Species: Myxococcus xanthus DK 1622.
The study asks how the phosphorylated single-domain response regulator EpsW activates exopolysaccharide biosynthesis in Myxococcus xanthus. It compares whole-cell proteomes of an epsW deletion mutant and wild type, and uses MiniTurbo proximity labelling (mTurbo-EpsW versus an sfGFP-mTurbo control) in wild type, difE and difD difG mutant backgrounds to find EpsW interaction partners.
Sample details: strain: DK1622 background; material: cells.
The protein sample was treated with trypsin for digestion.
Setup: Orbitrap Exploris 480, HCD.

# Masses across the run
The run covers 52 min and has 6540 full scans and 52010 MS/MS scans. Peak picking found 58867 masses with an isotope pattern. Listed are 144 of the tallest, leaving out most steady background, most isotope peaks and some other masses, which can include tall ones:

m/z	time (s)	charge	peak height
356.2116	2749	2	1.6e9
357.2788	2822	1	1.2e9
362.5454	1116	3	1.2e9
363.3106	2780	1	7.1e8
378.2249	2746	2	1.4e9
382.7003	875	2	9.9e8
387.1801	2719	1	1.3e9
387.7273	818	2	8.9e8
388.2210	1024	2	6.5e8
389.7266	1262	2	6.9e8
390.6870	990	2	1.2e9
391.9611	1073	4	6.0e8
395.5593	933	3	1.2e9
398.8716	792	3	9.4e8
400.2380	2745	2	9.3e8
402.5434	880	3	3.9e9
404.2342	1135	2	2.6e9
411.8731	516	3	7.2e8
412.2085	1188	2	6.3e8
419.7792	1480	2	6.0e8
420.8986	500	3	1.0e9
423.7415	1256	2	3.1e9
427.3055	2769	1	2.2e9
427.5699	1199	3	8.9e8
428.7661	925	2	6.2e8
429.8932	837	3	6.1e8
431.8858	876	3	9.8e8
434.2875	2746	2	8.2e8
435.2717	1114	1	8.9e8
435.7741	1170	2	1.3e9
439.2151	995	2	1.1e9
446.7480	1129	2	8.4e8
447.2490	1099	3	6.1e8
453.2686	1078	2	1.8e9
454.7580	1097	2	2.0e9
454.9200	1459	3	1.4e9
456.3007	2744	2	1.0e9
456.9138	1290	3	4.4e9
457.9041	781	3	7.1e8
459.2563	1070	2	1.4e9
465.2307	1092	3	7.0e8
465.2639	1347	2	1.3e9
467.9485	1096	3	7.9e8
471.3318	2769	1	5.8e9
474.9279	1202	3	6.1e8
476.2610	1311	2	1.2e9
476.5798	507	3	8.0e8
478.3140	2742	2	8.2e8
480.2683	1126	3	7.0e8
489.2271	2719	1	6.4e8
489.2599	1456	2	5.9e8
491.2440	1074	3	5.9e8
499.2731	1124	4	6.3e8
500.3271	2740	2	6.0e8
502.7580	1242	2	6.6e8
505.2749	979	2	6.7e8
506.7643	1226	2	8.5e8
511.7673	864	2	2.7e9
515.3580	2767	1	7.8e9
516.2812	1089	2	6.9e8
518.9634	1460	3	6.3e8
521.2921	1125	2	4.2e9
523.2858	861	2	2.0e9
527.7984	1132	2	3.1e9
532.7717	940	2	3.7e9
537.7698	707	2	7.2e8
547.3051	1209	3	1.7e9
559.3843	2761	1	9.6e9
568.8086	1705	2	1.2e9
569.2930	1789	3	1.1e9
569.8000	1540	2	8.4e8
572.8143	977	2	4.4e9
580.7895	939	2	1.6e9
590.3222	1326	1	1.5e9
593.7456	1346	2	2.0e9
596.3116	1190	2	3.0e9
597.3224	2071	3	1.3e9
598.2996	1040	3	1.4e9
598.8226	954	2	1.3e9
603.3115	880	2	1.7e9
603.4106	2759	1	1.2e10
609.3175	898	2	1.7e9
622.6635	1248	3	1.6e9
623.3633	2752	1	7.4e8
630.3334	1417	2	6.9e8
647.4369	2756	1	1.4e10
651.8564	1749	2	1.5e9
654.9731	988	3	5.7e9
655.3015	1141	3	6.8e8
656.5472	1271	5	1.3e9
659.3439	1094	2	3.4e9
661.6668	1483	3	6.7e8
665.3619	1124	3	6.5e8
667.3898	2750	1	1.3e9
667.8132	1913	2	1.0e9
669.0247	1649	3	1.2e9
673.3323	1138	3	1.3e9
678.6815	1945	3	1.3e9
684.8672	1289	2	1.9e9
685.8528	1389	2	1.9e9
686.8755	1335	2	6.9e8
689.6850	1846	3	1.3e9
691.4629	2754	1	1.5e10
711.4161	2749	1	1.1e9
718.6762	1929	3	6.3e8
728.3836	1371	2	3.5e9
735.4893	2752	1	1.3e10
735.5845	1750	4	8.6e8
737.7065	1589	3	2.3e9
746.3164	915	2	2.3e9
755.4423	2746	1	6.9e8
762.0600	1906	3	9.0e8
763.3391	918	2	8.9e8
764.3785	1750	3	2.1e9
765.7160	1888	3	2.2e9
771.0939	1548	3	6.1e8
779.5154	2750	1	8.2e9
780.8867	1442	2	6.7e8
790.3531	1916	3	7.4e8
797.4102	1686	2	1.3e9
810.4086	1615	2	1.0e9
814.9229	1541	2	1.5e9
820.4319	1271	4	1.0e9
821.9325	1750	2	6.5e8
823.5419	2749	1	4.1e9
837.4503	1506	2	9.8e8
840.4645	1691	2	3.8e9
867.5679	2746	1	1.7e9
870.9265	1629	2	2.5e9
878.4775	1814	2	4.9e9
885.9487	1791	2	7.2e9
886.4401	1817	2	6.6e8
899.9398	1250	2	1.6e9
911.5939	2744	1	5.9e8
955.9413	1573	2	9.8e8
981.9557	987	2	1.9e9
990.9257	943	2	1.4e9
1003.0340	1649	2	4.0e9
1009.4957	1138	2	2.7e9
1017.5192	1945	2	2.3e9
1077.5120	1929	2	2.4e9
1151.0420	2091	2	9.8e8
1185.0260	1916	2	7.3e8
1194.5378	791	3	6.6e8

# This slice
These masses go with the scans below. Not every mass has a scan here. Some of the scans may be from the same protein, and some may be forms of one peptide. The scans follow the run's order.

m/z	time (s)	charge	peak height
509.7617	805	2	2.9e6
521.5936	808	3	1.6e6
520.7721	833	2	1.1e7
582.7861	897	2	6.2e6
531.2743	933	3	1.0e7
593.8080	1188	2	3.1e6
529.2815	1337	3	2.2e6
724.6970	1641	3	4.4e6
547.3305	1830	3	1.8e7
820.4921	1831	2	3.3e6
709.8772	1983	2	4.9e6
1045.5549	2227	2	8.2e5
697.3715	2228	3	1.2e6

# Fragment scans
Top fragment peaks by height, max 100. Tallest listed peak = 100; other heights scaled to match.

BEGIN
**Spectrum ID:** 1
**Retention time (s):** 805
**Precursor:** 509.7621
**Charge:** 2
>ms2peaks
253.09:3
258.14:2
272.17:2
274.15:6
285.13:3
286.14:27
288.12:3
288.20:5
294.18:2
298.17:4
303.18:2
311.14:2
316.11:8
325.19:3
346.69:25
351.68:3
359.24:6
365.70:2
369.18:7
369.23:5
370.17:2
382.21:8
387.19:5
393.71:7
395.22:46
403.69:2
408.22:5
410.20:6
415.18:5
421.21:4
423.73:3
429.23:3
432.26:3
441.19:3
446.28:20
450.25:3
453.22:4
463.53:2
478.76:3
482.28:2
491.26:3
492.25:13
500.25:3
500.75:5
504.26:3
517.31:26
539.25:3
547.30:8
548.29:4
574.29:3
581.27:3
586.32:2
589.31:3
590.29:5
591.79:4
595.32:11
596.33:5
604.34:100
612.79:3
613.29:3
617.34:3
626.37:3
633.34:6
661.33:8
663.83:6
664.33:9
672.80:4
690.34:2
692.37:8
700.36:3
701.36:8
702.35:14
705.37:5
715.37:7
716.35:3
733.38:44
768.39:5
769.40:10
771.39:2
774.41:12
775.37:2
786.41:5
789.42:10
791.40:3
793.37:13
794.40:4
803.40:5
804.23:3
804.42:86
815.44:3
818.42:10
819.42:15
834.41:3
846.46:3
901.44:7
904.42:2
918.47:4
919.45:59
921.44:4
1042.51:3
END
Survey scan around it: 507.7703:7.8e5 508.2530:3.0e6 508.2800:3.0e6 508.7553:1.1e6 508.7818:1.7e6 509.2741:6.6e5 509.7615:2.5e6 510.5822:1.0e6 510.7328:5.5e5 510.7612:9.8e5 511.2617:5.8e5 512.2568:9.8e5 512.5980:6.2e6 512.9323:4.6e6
Suggested sequence: VDAESASALR (99%)
Protein: Lipoprotein (MXAN_0662, Q1DEJ3)
Peak annotations: 288.20 = y(2) +LR, 359.24 = y(3) +A, 446.28 = y(4) +S, 517.31 = y(5) +A, 604.34 = y(6) +S, 733.38 = y(7) +E, 804.42 = y(8) +A, 919.45 = y(9) +D, 286.14 = b(3) +VDA, 415.18 = b(4) +E, 715.37 = y(7)-H2O, 716.35 = y(7)-NH3, 786.41 = y(8)-H2O, 393.71 = y(8)-H2O^2+, 901.44 = y(9)-H2O, 258.14 = a(3), 387.19 = a(4), 500.75 = prec-H2O^2+, 288.12 = int. AES, 316.11 = int. DAE

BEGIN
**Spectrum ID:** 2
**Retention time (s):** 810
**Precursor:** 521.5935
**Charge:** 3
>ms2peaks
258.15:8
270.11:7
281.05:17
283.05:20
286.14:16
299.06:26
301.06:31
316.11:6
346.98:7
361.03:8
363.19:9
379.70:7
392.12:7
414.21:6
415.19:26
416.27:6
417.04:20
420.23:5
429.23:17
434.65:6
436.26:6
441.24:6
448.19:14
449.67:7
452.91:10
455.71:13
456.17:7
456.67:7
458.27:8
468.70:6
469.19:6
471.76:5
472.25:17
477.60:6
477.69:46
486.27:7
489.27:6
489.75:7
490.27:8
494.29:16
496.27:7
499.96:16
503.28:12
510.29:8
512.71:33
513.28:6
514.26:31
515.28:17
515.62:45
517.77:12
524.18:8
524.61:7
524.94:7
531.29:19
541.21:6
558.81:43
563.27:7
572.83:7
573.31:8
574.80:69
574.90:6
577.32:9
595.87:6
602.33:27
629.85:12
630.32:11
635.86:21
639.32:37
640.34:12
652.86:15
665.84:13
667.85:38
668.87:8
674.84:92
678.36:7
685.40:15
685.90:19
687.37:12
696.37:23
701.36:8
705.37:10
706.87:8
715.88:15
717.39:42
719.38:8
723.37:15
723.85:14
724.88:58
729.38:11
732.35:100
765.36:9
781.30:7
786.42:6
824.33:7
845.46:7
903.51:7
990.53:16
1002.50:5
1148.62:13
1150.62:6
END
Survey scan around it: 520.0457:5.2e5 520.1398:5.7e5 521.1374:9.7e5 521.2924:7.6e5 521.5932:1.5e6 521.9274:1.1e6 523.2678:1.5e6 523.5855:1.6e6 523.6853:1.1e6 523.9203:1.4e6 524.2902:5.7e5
Against scan 1, this peptide measures about 544.25 Da heavier. Shared peaks include that scan's b(3) and b(4). Moved by the same mass: that scan's y(3) to 903.51 (y(8) here), y(4) to 990.53 (y(9) here), y(6) to 1148.62 (y(11) here).
Suggested sequence: VDAESASALRAESEK (99%)
Protein: Lipoprotein (MXAN_0662, Q1DEJ3)
Peak annotations: 363.19 = y(3) +SEK, 563.27 = y(5) +AE, 719.38 = y(6) +R, 903.51 = y(8) +AL, 990.53 = y(9) +S, 531.29 = y(10)^2+ +A, 1148.62 = y(11) +S, 574.80 = y(11)^2+, 639.32 = y(12)^2+ +E, 674.84 = y(13)^2+ +A, 732.35 = y(14)^2+ +D, 286.14 = b(3) +VDA, 415.19 = b(4) +E, 701.36 = y(6)-H2O, 630.32 = y(12)-H2O^2+, 665.84 = y(13)-H2O^2+, 723.37 = y(14)-H2O^2+, 723.85 = y(14)-NH3^2+, 258.15 = a(3), 316.11 = int. DAE

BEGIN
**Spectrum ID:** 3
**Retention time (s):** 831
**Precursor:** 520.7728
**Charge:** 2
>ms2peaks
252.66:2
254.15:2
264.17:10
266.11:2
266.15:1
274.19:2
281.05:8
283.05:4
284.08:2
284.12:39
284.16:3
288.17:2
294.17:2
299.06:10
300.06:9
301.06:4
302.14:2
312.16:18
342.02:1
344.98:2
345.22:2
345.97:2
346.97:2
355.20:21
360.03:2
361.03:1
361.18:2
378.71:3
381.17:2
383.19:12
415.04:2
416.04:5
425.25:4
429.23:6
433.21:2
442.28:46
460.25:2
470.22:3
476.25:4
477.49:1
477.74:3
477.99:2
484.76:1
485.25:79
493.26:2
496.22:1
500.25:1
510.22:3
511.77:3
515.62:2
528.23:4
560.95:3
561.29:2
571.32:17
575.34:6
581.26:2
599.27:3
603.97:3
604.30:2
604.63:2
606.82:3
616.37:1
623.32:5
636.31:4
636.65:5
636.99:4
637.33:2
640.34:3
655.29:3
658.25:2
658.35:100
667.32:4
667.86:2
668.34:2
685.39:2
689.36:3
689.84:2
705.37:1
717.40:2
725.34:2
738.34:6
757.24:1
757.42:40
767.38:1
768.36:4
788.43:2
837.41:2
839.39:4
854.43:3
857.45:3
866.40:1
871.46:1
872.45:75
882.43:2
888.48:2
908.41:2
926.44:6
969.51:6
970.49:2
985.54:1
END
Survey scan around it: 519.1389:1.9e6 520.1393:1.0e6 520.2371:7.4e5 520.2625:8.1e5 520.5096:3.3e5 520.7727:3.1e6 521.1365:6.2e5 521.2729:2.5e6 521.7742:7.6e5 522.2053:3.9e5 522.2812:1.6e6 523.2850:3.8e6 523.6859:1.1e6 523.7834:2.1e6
Suggested sequence: APDVSEPAVR (99%)
Protein: Lipoprotein (MXAN_0662, Q1DEJ3)
Peak annotations: 274.19 = y(2) +VR, 345.22 = y(3) +A, 442.28 = y(4) +P, 571.32 = y(5) +E, 658.35 = y(6) +S, 757.42 = y(7) +V, 872.45 = y(8) +D, 969.51 = y(9) +P, 485.25 = y(9)^2+, 284.12 = b(3) +APD, 383.19 = b(4) +V, 470.22 = b(5) +S, 599.27 = b(6) +E, 425.25 = y(4)-NH3, 640.34 = y(6)-H2O, 854.43 = y(8)-H2O, 476.25 = y(9)-H2O^2+, 266.11 = b(3)-H2O, 581.26 = b(6)-H2O, 355.20 = a(4), 511.77 = prec-H2O^2+, 302.14 = int. DVS, 312.16 = int. PDV, 528.23 = int. PDVSE
Probably co-isolated: ISATFSGSNR (2+, m/z 520.26): 433.21 = y(4), 667.32 = y(6), 768.36 = y(7), 926.44 = y(9)

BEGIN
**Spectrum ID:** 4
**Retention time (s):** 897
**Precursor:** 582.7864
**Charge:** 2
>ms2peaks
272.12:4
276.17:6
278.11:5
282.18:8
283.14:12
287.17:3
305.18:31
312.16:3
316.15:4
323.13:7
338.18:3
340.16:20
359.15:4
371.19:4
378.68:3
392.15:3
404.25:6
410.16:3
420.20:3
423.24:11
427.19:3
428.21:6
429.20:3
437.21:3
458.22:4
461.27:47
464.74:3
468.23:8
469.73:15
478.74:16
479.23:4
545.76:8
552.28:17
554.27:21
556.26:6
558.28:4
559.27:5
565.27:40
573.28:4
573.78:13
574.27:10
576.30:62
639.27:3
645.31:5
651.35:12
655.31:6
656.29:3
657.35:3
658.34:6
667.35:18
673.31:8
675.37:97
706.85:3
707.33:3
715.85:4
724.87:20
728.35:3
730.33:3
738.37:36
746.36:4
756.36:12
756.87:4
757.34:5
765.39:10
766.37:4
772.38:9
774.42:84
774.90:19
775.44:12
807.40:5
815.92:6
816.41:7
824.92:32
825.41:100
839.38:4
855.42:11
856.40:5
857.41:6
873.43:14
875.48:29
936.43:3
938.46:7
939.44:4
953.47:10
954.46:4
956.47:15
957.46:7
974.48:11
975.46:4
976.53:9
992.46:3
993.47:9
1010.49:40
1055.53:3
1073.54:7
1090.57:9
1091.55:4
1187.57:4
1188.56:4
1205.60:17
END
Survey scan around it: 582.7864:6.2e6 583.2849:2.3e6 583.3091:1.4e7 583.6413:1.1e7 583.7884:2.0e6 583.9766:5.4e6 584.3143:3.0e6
Suggested sequence: GPGQSSVEFTR (99%)
Protein: Lipoprotein (MXAN_0662, Q1DEJ3)
Peak annotations: 276.17 = y(2) +TR, 423.24 = y(3) +F, 552.28 = y(4) +E, 651.35 = y(5) +V, 738.37 = y(6) +S, 825.41 = y(7) +S, 953.47 = y(8) +Q, 1010.49 = y(9) +G, 554.27 = y(10)^2+ +P, 340.16 = b(4), 427.19 = b(5) +S, 807.40 = y(7)-H2O, 936.43 = y(8)-NH3, 468.23 = y(8)-H2O^2+, 993.47 = y(9)-NH3, 545.76 = y(10)-NH3^2+, 323.13 = b(4)-NH3, 410.16 = b(5)-NH3, 573.78 = prec-H2O^2+, 574.27 = prec-NH3^2+, 283.14 = int. PGQ, 316.15 = int. SVE
Probably co-isolated: VTVDKDNTTVVDGVGTK (3+, m/z 583.31): 305.18 = y(3), 404.25 = y(4), 461.27 = y(5), 576.30 = y(6), 658.34 = b(6), 675.37 = y(7), 772.38 = b(7), 873.43 = b(8), 875.48 = y(9), 974.48 = b(9), 976.53 = y(10), 1073.54 = b(10), 1090.57 = y(11), 1205.60 = y(12)

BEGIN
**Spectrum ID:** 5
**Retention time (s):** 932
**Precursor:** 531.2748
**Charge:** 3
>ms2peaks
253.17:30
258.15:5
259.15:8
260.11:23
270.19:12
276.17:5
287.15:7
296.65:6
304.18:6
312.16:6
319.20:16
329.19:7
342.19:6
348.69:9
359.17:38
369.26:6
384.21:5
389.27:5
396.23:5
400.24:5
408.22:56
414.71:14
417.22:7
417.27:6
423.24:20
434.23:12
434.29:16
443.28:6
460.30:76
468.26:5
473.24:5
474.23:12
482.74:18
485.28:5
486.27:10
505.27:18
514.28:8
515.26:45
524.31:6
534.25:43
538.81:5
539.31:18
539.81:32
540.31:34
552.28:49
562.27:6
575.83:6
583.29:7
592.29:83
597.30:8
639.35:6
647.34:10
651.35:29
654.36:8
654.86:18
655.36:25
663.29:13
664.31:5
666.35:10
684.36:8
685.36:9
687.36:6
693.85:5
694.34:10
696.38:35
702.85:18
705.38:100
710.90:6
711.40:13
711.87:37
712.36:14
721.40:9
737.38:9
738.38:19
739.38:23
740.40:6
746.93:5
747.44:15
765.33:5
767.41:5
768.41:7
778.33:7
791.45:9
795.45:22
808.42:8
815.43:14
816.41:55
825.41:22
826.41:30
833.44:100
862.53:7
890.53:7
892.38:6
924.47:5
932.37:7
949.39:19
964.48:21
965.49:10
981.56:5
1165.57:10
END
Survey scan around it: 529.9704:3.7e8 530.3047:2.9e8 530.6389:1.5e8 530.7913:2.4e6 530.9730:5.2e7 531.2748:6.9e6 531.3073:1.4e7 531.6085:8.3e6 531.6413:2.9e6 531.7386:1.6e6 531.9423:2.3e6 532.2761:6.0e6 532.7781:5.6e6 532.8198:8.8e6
Compared with scan 4, the neutral mass is about 427.24 Da heavier. The peaks in common include that scan's y(2), y(3), y(4), y(5), y(6) and y(7). Shifted by that mass: that scan's b(4) to 767.41 (b(8) here).
Suggested sequence: GIEKGPGQSSVEFTR (90%)
Protein: Lipoprotein (MXAN_0662, Q1DEJ3)
Peak annotations: 276.17 = y(2) +TR, 423.24 = y(3) +F, 552.28 = y(4) +E, 651.35 = y(5) +V, 738.38 = y(6) +S, 825.41 = y(7) +S, 485.28 = b(5), 639.35 = b(7) +PG, 767.41 = b(8) +Q, 384.21 = b(8)^2+, 702.85 = y(13)-NH3^2+

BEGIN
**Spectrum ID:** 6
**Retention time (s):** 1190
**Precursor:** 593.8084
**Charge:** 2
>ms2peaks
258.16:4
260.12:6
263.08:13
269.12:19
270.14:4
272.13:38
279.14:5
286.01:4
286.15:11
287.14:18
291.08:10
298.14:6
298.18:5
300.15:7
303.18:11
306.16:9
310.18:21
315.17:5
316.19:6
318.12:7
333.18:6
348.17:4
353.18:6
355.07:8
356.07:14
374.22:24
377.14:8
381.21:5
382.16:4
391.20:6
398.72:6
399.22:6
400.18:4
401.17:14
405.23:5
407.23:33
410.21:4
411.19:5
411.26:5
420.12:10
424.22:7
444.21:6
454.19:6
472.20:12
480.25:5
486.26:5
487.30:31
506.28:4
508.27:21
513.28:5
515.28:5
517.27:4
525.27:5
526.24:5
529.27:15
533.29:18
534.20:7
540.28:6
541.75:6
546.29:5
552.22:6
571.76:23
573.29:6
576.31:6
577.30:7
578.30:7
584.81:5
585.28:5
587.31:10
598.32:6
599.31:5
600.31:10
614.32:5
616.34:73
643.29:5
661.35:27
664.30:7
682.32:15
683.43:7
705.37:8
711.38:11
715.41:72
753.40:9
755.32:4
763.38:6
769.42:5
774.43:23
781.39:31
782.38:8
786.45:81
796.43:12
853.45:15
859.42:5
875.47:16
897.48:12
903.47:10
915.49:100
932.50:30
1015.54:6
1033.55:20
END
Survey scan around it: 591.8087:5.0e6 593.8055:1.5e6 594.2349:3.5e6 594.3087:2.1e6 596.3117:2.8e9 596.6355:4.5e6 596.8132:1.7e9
Suggested sequence: DGVEAVELAQR (99%)
Protein: Protein-glutamate methylesterase/protein-glutamine glutaminase 4 (cheB4, Q1CX06)
Peak annotations: 303.18 = y(2) +QR, 374.22 = y(3) +A, 487.30 = y(4) +L, 616.34 = y(5) +E, 715.41 = y(6) +V, 786.45 = y(7) +A, 915.49 = y(8) +E, 272.13 = b(3) +DGV, 401.17 = b(4) +E, 472.20 = b(5) +A, 286.15 = y(2)-NH3, 599.31 = y(5)-NH3, 769.42 = y(7)-NH3, 897.48 = y(8)-H2O, 454.19 = b(5)-H2O, 444.21 = a(5), 584.81 = prec-H2O^2+, 399.22 = int. VEAV

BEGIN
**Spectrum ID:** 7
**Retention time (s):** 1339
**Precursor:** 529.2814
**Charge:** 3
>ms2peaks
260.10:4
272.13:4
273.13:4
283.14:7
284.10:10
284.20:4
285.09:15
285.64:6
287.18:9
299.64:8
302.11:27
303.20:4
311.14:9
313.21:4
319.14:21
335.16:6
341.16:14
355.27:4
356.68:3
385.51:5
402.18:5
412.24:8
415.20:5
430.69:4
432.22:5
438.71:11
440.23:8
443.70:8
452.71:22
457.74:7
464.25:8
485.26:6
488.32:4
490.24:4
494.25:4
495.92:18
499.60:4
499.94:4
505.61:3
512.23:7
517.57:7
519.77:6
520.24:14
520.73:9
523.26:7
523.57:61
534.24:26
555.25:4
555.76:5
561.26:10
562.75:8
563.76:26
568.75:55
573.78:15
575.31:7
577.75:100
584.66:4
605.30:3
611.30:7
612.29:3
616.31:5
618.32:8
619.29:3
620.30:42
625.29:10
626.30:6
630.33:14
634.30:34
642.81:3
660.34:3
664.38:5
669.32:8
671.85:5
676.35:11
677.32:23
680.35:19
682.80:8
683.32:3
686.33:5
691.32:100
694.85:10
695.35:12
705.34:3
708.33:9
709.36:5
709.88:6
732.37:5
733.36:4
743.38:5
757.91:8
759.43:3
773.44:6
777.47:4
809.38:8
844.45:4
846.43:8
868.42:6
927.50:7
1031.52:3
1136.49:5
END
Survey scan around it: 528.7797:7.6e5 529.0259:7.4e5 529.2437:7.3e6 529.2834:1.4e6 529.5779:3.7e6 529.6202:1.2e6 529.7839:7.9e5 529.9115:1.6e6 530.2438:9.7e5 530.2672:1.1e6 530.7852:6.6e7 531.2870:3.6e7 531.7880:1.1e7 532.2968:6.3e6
Suggested sequence: APERPLLTFEQER (90%)
Protein: Long-chain fatty acid--CoA ligase (MXAN_7148, Q1CWG2)
Peak annotations: 432.22 = y(3) +QER, 561.26 = y(4) +E, 708.33 = y(5) +F, 809.38 = y(6) +T, 757.91 = y(12)^2+, 505.61 = y(12)^3+, 664.38 = b(6), 777.47 = b(7) +L, 415.20 = y(3)-NH3, 272.13 = y(4)-H2O^2+, 691.32 = y(5)-NH3
Probably co-isolated: LIGASLDAINKAEDR (3+, m/z 529.29): 284.20 = b(3), 618.32 = y(5), 732.37 = y(6), 1031.52 = y(9)

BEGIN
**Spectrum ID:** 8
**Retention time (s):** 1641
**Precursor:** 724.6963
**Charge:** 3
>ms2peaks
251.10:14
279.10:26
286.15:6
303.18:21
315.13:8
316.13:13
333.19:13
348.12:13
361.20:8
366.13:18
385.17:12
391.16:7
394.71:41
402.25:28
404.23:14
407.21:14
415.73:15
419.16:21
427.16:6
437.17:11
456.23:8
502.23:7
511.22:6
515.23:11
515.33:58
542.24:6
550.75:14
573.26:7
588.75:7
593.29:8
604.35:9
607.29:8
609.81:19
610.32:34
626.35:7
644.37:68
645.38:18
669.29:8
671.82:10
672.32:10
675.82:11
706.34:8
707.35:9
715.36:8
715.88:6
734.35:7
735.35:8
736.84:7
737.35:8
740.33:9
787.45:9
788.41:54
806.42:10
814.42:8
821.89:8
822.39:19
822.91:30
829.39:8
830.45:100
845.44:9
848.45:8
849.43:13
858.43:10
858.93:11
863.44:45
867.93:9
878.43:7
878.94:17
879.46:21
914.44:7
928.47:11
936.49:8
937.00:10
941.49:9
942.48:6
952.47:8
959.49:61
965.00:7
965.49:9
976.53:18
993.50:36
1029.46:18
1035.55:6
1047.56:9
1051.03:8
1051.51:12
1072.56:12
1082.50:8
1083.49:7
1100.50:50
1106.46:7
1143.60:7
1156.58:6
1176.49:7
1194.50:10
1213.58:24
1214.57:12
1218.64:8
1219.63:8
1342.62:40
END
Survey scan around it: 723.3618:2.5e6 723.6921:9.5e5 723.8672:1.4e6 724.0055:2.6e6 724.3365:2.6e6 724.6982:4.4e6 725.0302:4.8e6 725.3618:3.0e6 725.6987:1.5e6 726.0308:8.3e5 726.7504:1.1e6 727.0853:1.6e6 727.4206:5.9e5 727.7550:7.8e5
Suggested sequence: ADGGNITRDEALEWELVQR (99%)
Protein: Lipoprotein (MXAN_0662, Q1DEJ3)
Peak annotations: 303.18 = y(2) +QR, 402.25 = y(3) +V, 515.33 = y(4) +L, 644.37 = y(5) +E, 830.45 = y(6) +W, 415.73 = y(6)^2+, 959.49 = y(7) +E, 1072.56 = y(8) +L, 1143.60 = y(9) +A, 822.91 = y(13)^2+, 879.46 = y(14)^2+ +I, 936.49 = y(15)^2+ +N, 965.00 = y(16)^2+ +G, 993.50 = y(17)^2+ +G, 1051.03 = y(18)^2+ +D, 1029.46 = b(10), 515.23 = b(10)^2+, 1100.50 = b(11) +A, 550.75 = b(11)^2+, 1213.58 = b(12) +L, 607.29 = b(12)^2+, 1342.62 = b(13) +E, 671.82 = b(13)^2+, 829.39 = b(15)^2+ +WE, 286.15 = y(2)-NH3, 407.21 = y(6)-NH3^2+, 941.49 = y(7)-H2O, 942.48 = y(7)-NH3, 814.42 = y(13)-NH3^2+, 511.22 = b(6)-NH3, 1082.50 = b(11)-H2O, 1083.49 = b(11)-NH3, 542.24 = b(11)-NH3^2+, 316.13 = int. EW, 672.32 = b(13)^2+ isotope, 937.00 = y(15)^2+ isotope, 965.49 = y(16)^2+ isotope

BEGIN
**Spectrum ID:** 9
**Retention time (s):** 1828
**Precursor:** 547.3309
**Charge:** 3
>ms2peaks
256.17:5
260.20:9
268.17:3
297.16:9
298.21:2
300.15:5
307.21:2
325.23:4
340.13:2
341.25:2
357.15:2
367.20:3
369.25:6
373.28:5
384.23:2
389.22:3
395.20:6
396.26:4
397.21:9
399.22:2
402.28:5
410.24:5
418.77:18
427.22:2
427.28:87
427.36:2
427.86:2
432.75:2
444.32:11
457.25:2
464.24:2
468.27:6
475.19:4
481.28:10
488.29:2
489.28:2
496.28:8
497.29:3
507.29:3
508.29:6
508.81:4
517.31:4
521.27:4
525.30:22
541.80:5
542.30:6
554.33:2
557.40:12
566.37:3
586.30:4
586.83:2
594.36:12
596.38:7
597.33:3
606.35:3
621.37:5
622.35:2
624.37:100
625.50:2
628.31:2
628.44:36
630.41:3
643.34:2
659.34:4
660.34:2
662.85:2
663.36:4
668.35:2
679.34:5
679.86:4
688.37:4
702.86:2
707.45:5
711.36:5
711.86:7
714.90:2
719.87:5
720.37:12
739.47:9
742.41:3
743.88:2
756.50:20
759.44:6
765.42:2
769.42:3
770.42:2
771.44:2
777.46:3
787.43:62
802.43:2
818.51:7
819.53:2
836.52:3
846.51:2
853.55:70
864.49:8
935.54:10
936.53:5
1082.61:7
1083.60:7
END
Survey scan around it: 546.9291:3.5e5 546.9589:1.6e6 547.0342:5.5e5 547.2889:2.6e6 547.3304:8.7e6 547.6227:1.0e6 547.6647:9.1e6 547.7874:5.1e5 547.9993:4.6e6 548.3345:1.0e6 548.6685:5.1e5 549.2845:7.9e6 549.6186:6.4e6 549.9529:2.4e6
Suggested sequence: KPVAEVYPQALALLK (99%)
Protein: Lipoprotein (MXAN_0662, Q1DEJ3)
Peak annotations: 260.20 = y(2) +LK, 373.28 = y(3) +L, 444.32 = y(4) +A, 557.40 = y(5) +L, 628.44 = y(6) +A, 756.50 = y(7) +Q, 853.55 = y(8) +P, 427.28 = y(8)^2+, 508.81 = y(9)^2+ +Y, 325.23 = b(3) +KPV, 396.26 = b(4) +A, 525.30 = b(5) +E, 624.37 = b(6) +V, 787.43 = b(7) +Y, 739.47 = y(7)-NH3, 836.52 = y(8)-NH3, 418.77 = y(8)-NH3^2+, 307.21 = b(3)-H2O, 507.29 = b(5)-H2O, 769.42 = b(7)-H2O, 596.38 = a(6), 759.44 = a(7), 256.17 = int. ALA, 268.17 = int. PVA, 297.16 = int. PQA, 298.21 = int. LAL, 300.15 = int. VAE, 369.25 = int. ALAL, 397.21 = int. PVAE, 410.24 = int. PQAL, 481.28 = int. PQALA, 496.28 = int. PVAEV, 594.36 = int. PQALAL, 659.34 = int. PVAEVY
Probably co-isolated: SLNNQFASFIDKVR (3+, m/z 546.96): 402.28 = y(3), 517.31 = y(4), 777.46 = y(6), 864.49 = y(7), 935.54 = y(8), 1082.61 = y(9)

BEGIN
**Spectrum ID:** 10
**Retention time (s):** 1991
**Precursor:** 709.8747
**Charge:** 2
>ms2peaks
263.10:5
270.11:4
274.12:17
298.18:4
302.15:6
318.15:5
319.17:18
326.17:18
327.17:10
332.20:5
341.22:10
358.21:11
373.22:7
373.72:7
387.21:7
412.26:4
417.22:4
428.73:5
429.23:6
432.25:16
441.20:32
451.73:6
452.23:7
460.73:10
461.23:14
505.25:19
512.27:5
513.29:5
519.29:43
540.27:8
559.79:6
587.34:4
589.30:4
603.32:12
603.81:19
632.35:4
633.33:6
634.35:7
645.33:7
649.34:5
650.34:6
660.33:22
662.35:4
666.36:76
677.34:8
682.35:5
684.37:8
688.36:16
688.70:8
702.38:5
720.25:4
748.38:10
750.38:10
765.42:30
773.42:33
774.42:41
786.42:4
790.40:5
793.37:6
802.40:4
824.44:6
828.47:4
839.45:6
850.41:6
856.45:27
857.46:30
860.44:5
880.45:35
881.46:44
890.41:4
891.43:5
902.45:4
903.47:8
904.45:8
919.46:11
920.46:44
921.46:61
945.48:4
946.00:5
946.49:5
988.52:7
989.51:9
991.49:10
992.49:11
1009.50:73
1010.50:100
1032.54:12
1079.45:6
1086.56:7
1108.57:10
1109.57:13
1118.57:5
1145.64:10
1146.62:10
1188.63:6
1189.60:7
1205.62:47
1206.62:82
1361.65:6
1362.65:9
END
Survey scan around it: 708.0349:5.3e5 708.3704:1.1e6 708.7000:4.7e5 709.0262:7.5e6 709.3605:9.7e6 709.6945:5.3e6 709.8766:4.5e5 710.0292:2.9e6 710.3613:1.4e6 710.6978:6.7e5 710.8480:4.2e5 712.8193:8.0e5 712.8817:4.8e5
Suggested sequence: IC[+57.0215]IIDATWTGLR (90%)
Protein: DUF3052 domain-containing protein (MXAN_5639, Q1D0P5)
Peak annotations: 632.35 = y(5), 919.46 = y(8) +DAT, 1032.54 = y(9) +I, 1145.64 = y(10) +I, 274.12 = b(2) +IC[+57.0215], 387.21 = b(3) +I, 786.42 = y(7)-H2O, 902.45 = y(8)-NH3, 451.73 = y(8)-NH3^2+

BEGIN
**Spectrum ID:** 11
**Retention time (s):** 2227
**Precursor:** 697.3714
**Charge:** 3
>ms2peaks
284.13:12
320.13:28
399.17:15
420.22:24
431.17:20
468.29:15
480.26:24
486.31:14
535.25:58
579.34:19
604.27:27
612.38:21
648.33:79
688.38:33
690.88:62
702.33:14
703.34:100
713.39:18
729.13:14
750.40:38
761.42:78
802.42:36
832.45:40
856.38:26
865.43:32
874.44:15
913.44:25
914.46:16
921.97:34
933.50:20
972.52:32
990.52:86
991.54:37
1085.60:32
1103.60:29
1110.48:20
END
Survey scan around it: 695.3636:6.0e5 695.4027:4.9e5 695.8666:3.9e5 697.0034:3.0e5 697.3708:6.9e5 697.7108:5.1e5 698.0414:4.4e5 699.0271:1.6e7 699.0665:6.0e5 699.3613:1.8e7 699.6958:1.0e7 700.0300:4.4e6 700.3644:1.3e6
Suggested sequence: ATEEAGTLTIIGTALIDTGSR (90%)
Protein: Transcription termination factor Rho (rho, Q1D9H4)
Peak annotations: 420.22 = y(4), 535.25 = y(5) +D, 648.33 = y(6) +I, 761.42 = y(7) +L, 832.45 = y(8) +A, 933.50 = y(9) +T, 990.52 = y(10) +G, 1103.60 = y(11) +I, 431.17 = b(4), 972.52 = y(10)-H2O, 1085.60 = y(11)-H2O, 284.13 = b(3)-H2O

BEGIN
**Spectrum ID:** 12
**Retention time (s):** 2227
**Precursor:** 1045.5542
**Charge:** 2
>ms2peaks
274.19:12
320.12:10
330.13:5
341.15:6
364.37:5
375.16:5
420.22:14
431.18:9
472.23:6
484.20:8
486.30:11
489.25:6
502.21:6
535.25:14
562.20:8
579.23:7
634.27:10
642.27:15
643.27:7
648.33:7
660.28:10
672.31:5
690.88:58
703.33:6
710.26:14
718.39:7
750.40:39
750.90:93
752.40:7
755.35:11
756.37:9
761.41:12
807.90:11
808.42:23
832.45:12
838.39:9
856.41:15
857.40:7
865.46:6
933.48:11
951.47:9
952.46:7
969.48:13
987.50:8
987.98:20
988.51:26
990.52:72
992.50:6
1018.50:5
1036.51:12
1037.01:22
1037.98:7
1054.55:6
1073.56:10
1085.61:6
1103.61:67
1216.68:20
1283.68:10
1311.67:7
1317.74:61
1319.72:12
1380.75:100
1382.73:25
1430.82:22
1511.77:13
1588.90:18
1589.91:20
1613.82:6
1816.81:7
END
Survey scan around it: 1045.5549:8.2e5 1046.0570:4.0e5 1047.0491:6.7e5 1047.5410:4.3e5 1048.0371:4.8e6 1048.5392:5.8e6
Same neutral mass as scan 11, at another charge and at about the same time. The peaks in common include scan 11's y(4), y(5), y(6), y(7), y(8), y(9), y(10) and y(11).
Suggested sequence: ATEEAGTLTIIGTALIDTGSR (99%)
Protein: Transcription termination factor Rho (rho, Q1D9H4)
Peak annotations: 420.22 = y(4), 535.25 = y(5) +D, 648.33 = y(6) +I, 761.41 = y(7) +L, 832.45 = y(8) +A, 933.48 = y(9) +T, 990.52 = y(10) +G, 1103.61 = y(11) +I, 1216.68 = y(12) +I, 1317.74 = y(13) +T, 1430.82 = y(14) +L, 1588.90 = y(16) +GT, 431.18 = b(4), 502.21 = b(5) +A, 660.28 = b(7) +GT, 987.50 = b(10) +LTI, 1085.61 = y(11)-H2O, 484.20 = b(5)-H2O, 642.27 = b(7)-H2O, 755.35 = b(8)-H2O, 856.41 = b(9)-H2O, 969.48 = b(10)-H2O, 1311.67 = b(14)-H2O, 1589.91 = y(16) isotope
Probably co-isolated: GDFMQMPPLGTLVVDEQGR (2+, m/z 1045.50): 320.12 = b(3), 579.23 = b(5), 710.26 = b(6), 1073.56 = y(10), 1380.75 = y(13)

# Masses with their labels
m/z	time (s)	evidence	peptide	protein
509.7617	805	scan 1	VDAESASALR	Lipoprotein (Q1DEJ3)
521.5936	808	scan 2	VDAESASALRAESEK	Lipoprotein (Q1DEJ3)
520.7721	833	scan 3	APDVSEPAVR	Lipoprotein (Q1DEJ3)
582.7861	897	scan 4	GPGQSSVEFTR	Lipoprotein (Q1DEJ3)
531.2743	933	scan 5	GIEKGPGQSSVEFTR	Lipoprotein (Q1DEJ3)
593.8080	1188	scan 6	DGVEAVELAQR	cheB4
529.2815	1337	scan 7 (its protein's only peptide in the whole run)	APERPLLTFEQER	Long-chain fatty acid--CoA ligase (Q1CWG2) (rests on one peptide)
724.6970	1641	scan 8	ADGGNITRDEALEWELVQR	Lipoprotein (Q1DEJ3)
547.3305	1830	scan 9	KPVAEVYPQALALLK	Lipoprotein (Q1DEJ3)
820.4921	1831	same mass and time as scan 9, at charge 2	KPVAEVYPQALALLK	Lipoprotein (Q1DEJ3)
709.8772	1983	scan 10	IC[+57.0215]IIDATWTGLR	DUF3052 domain-containing protein (Q1D0P5)
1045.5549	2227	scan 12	ATEEAGTLTIIGTALIDTGSR	rho
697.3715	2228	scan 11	ATEEAGTLTIIGTALIDTGSR	rho

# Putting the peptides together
- Scans 1, 2, 3, 4, 5, 8 and 9: 7 peptides of Lipoprotein (MXAN_0662, Q1DEJ3). These scans cover residues 46-60, 99-113 and 129-172 of its 174 residues.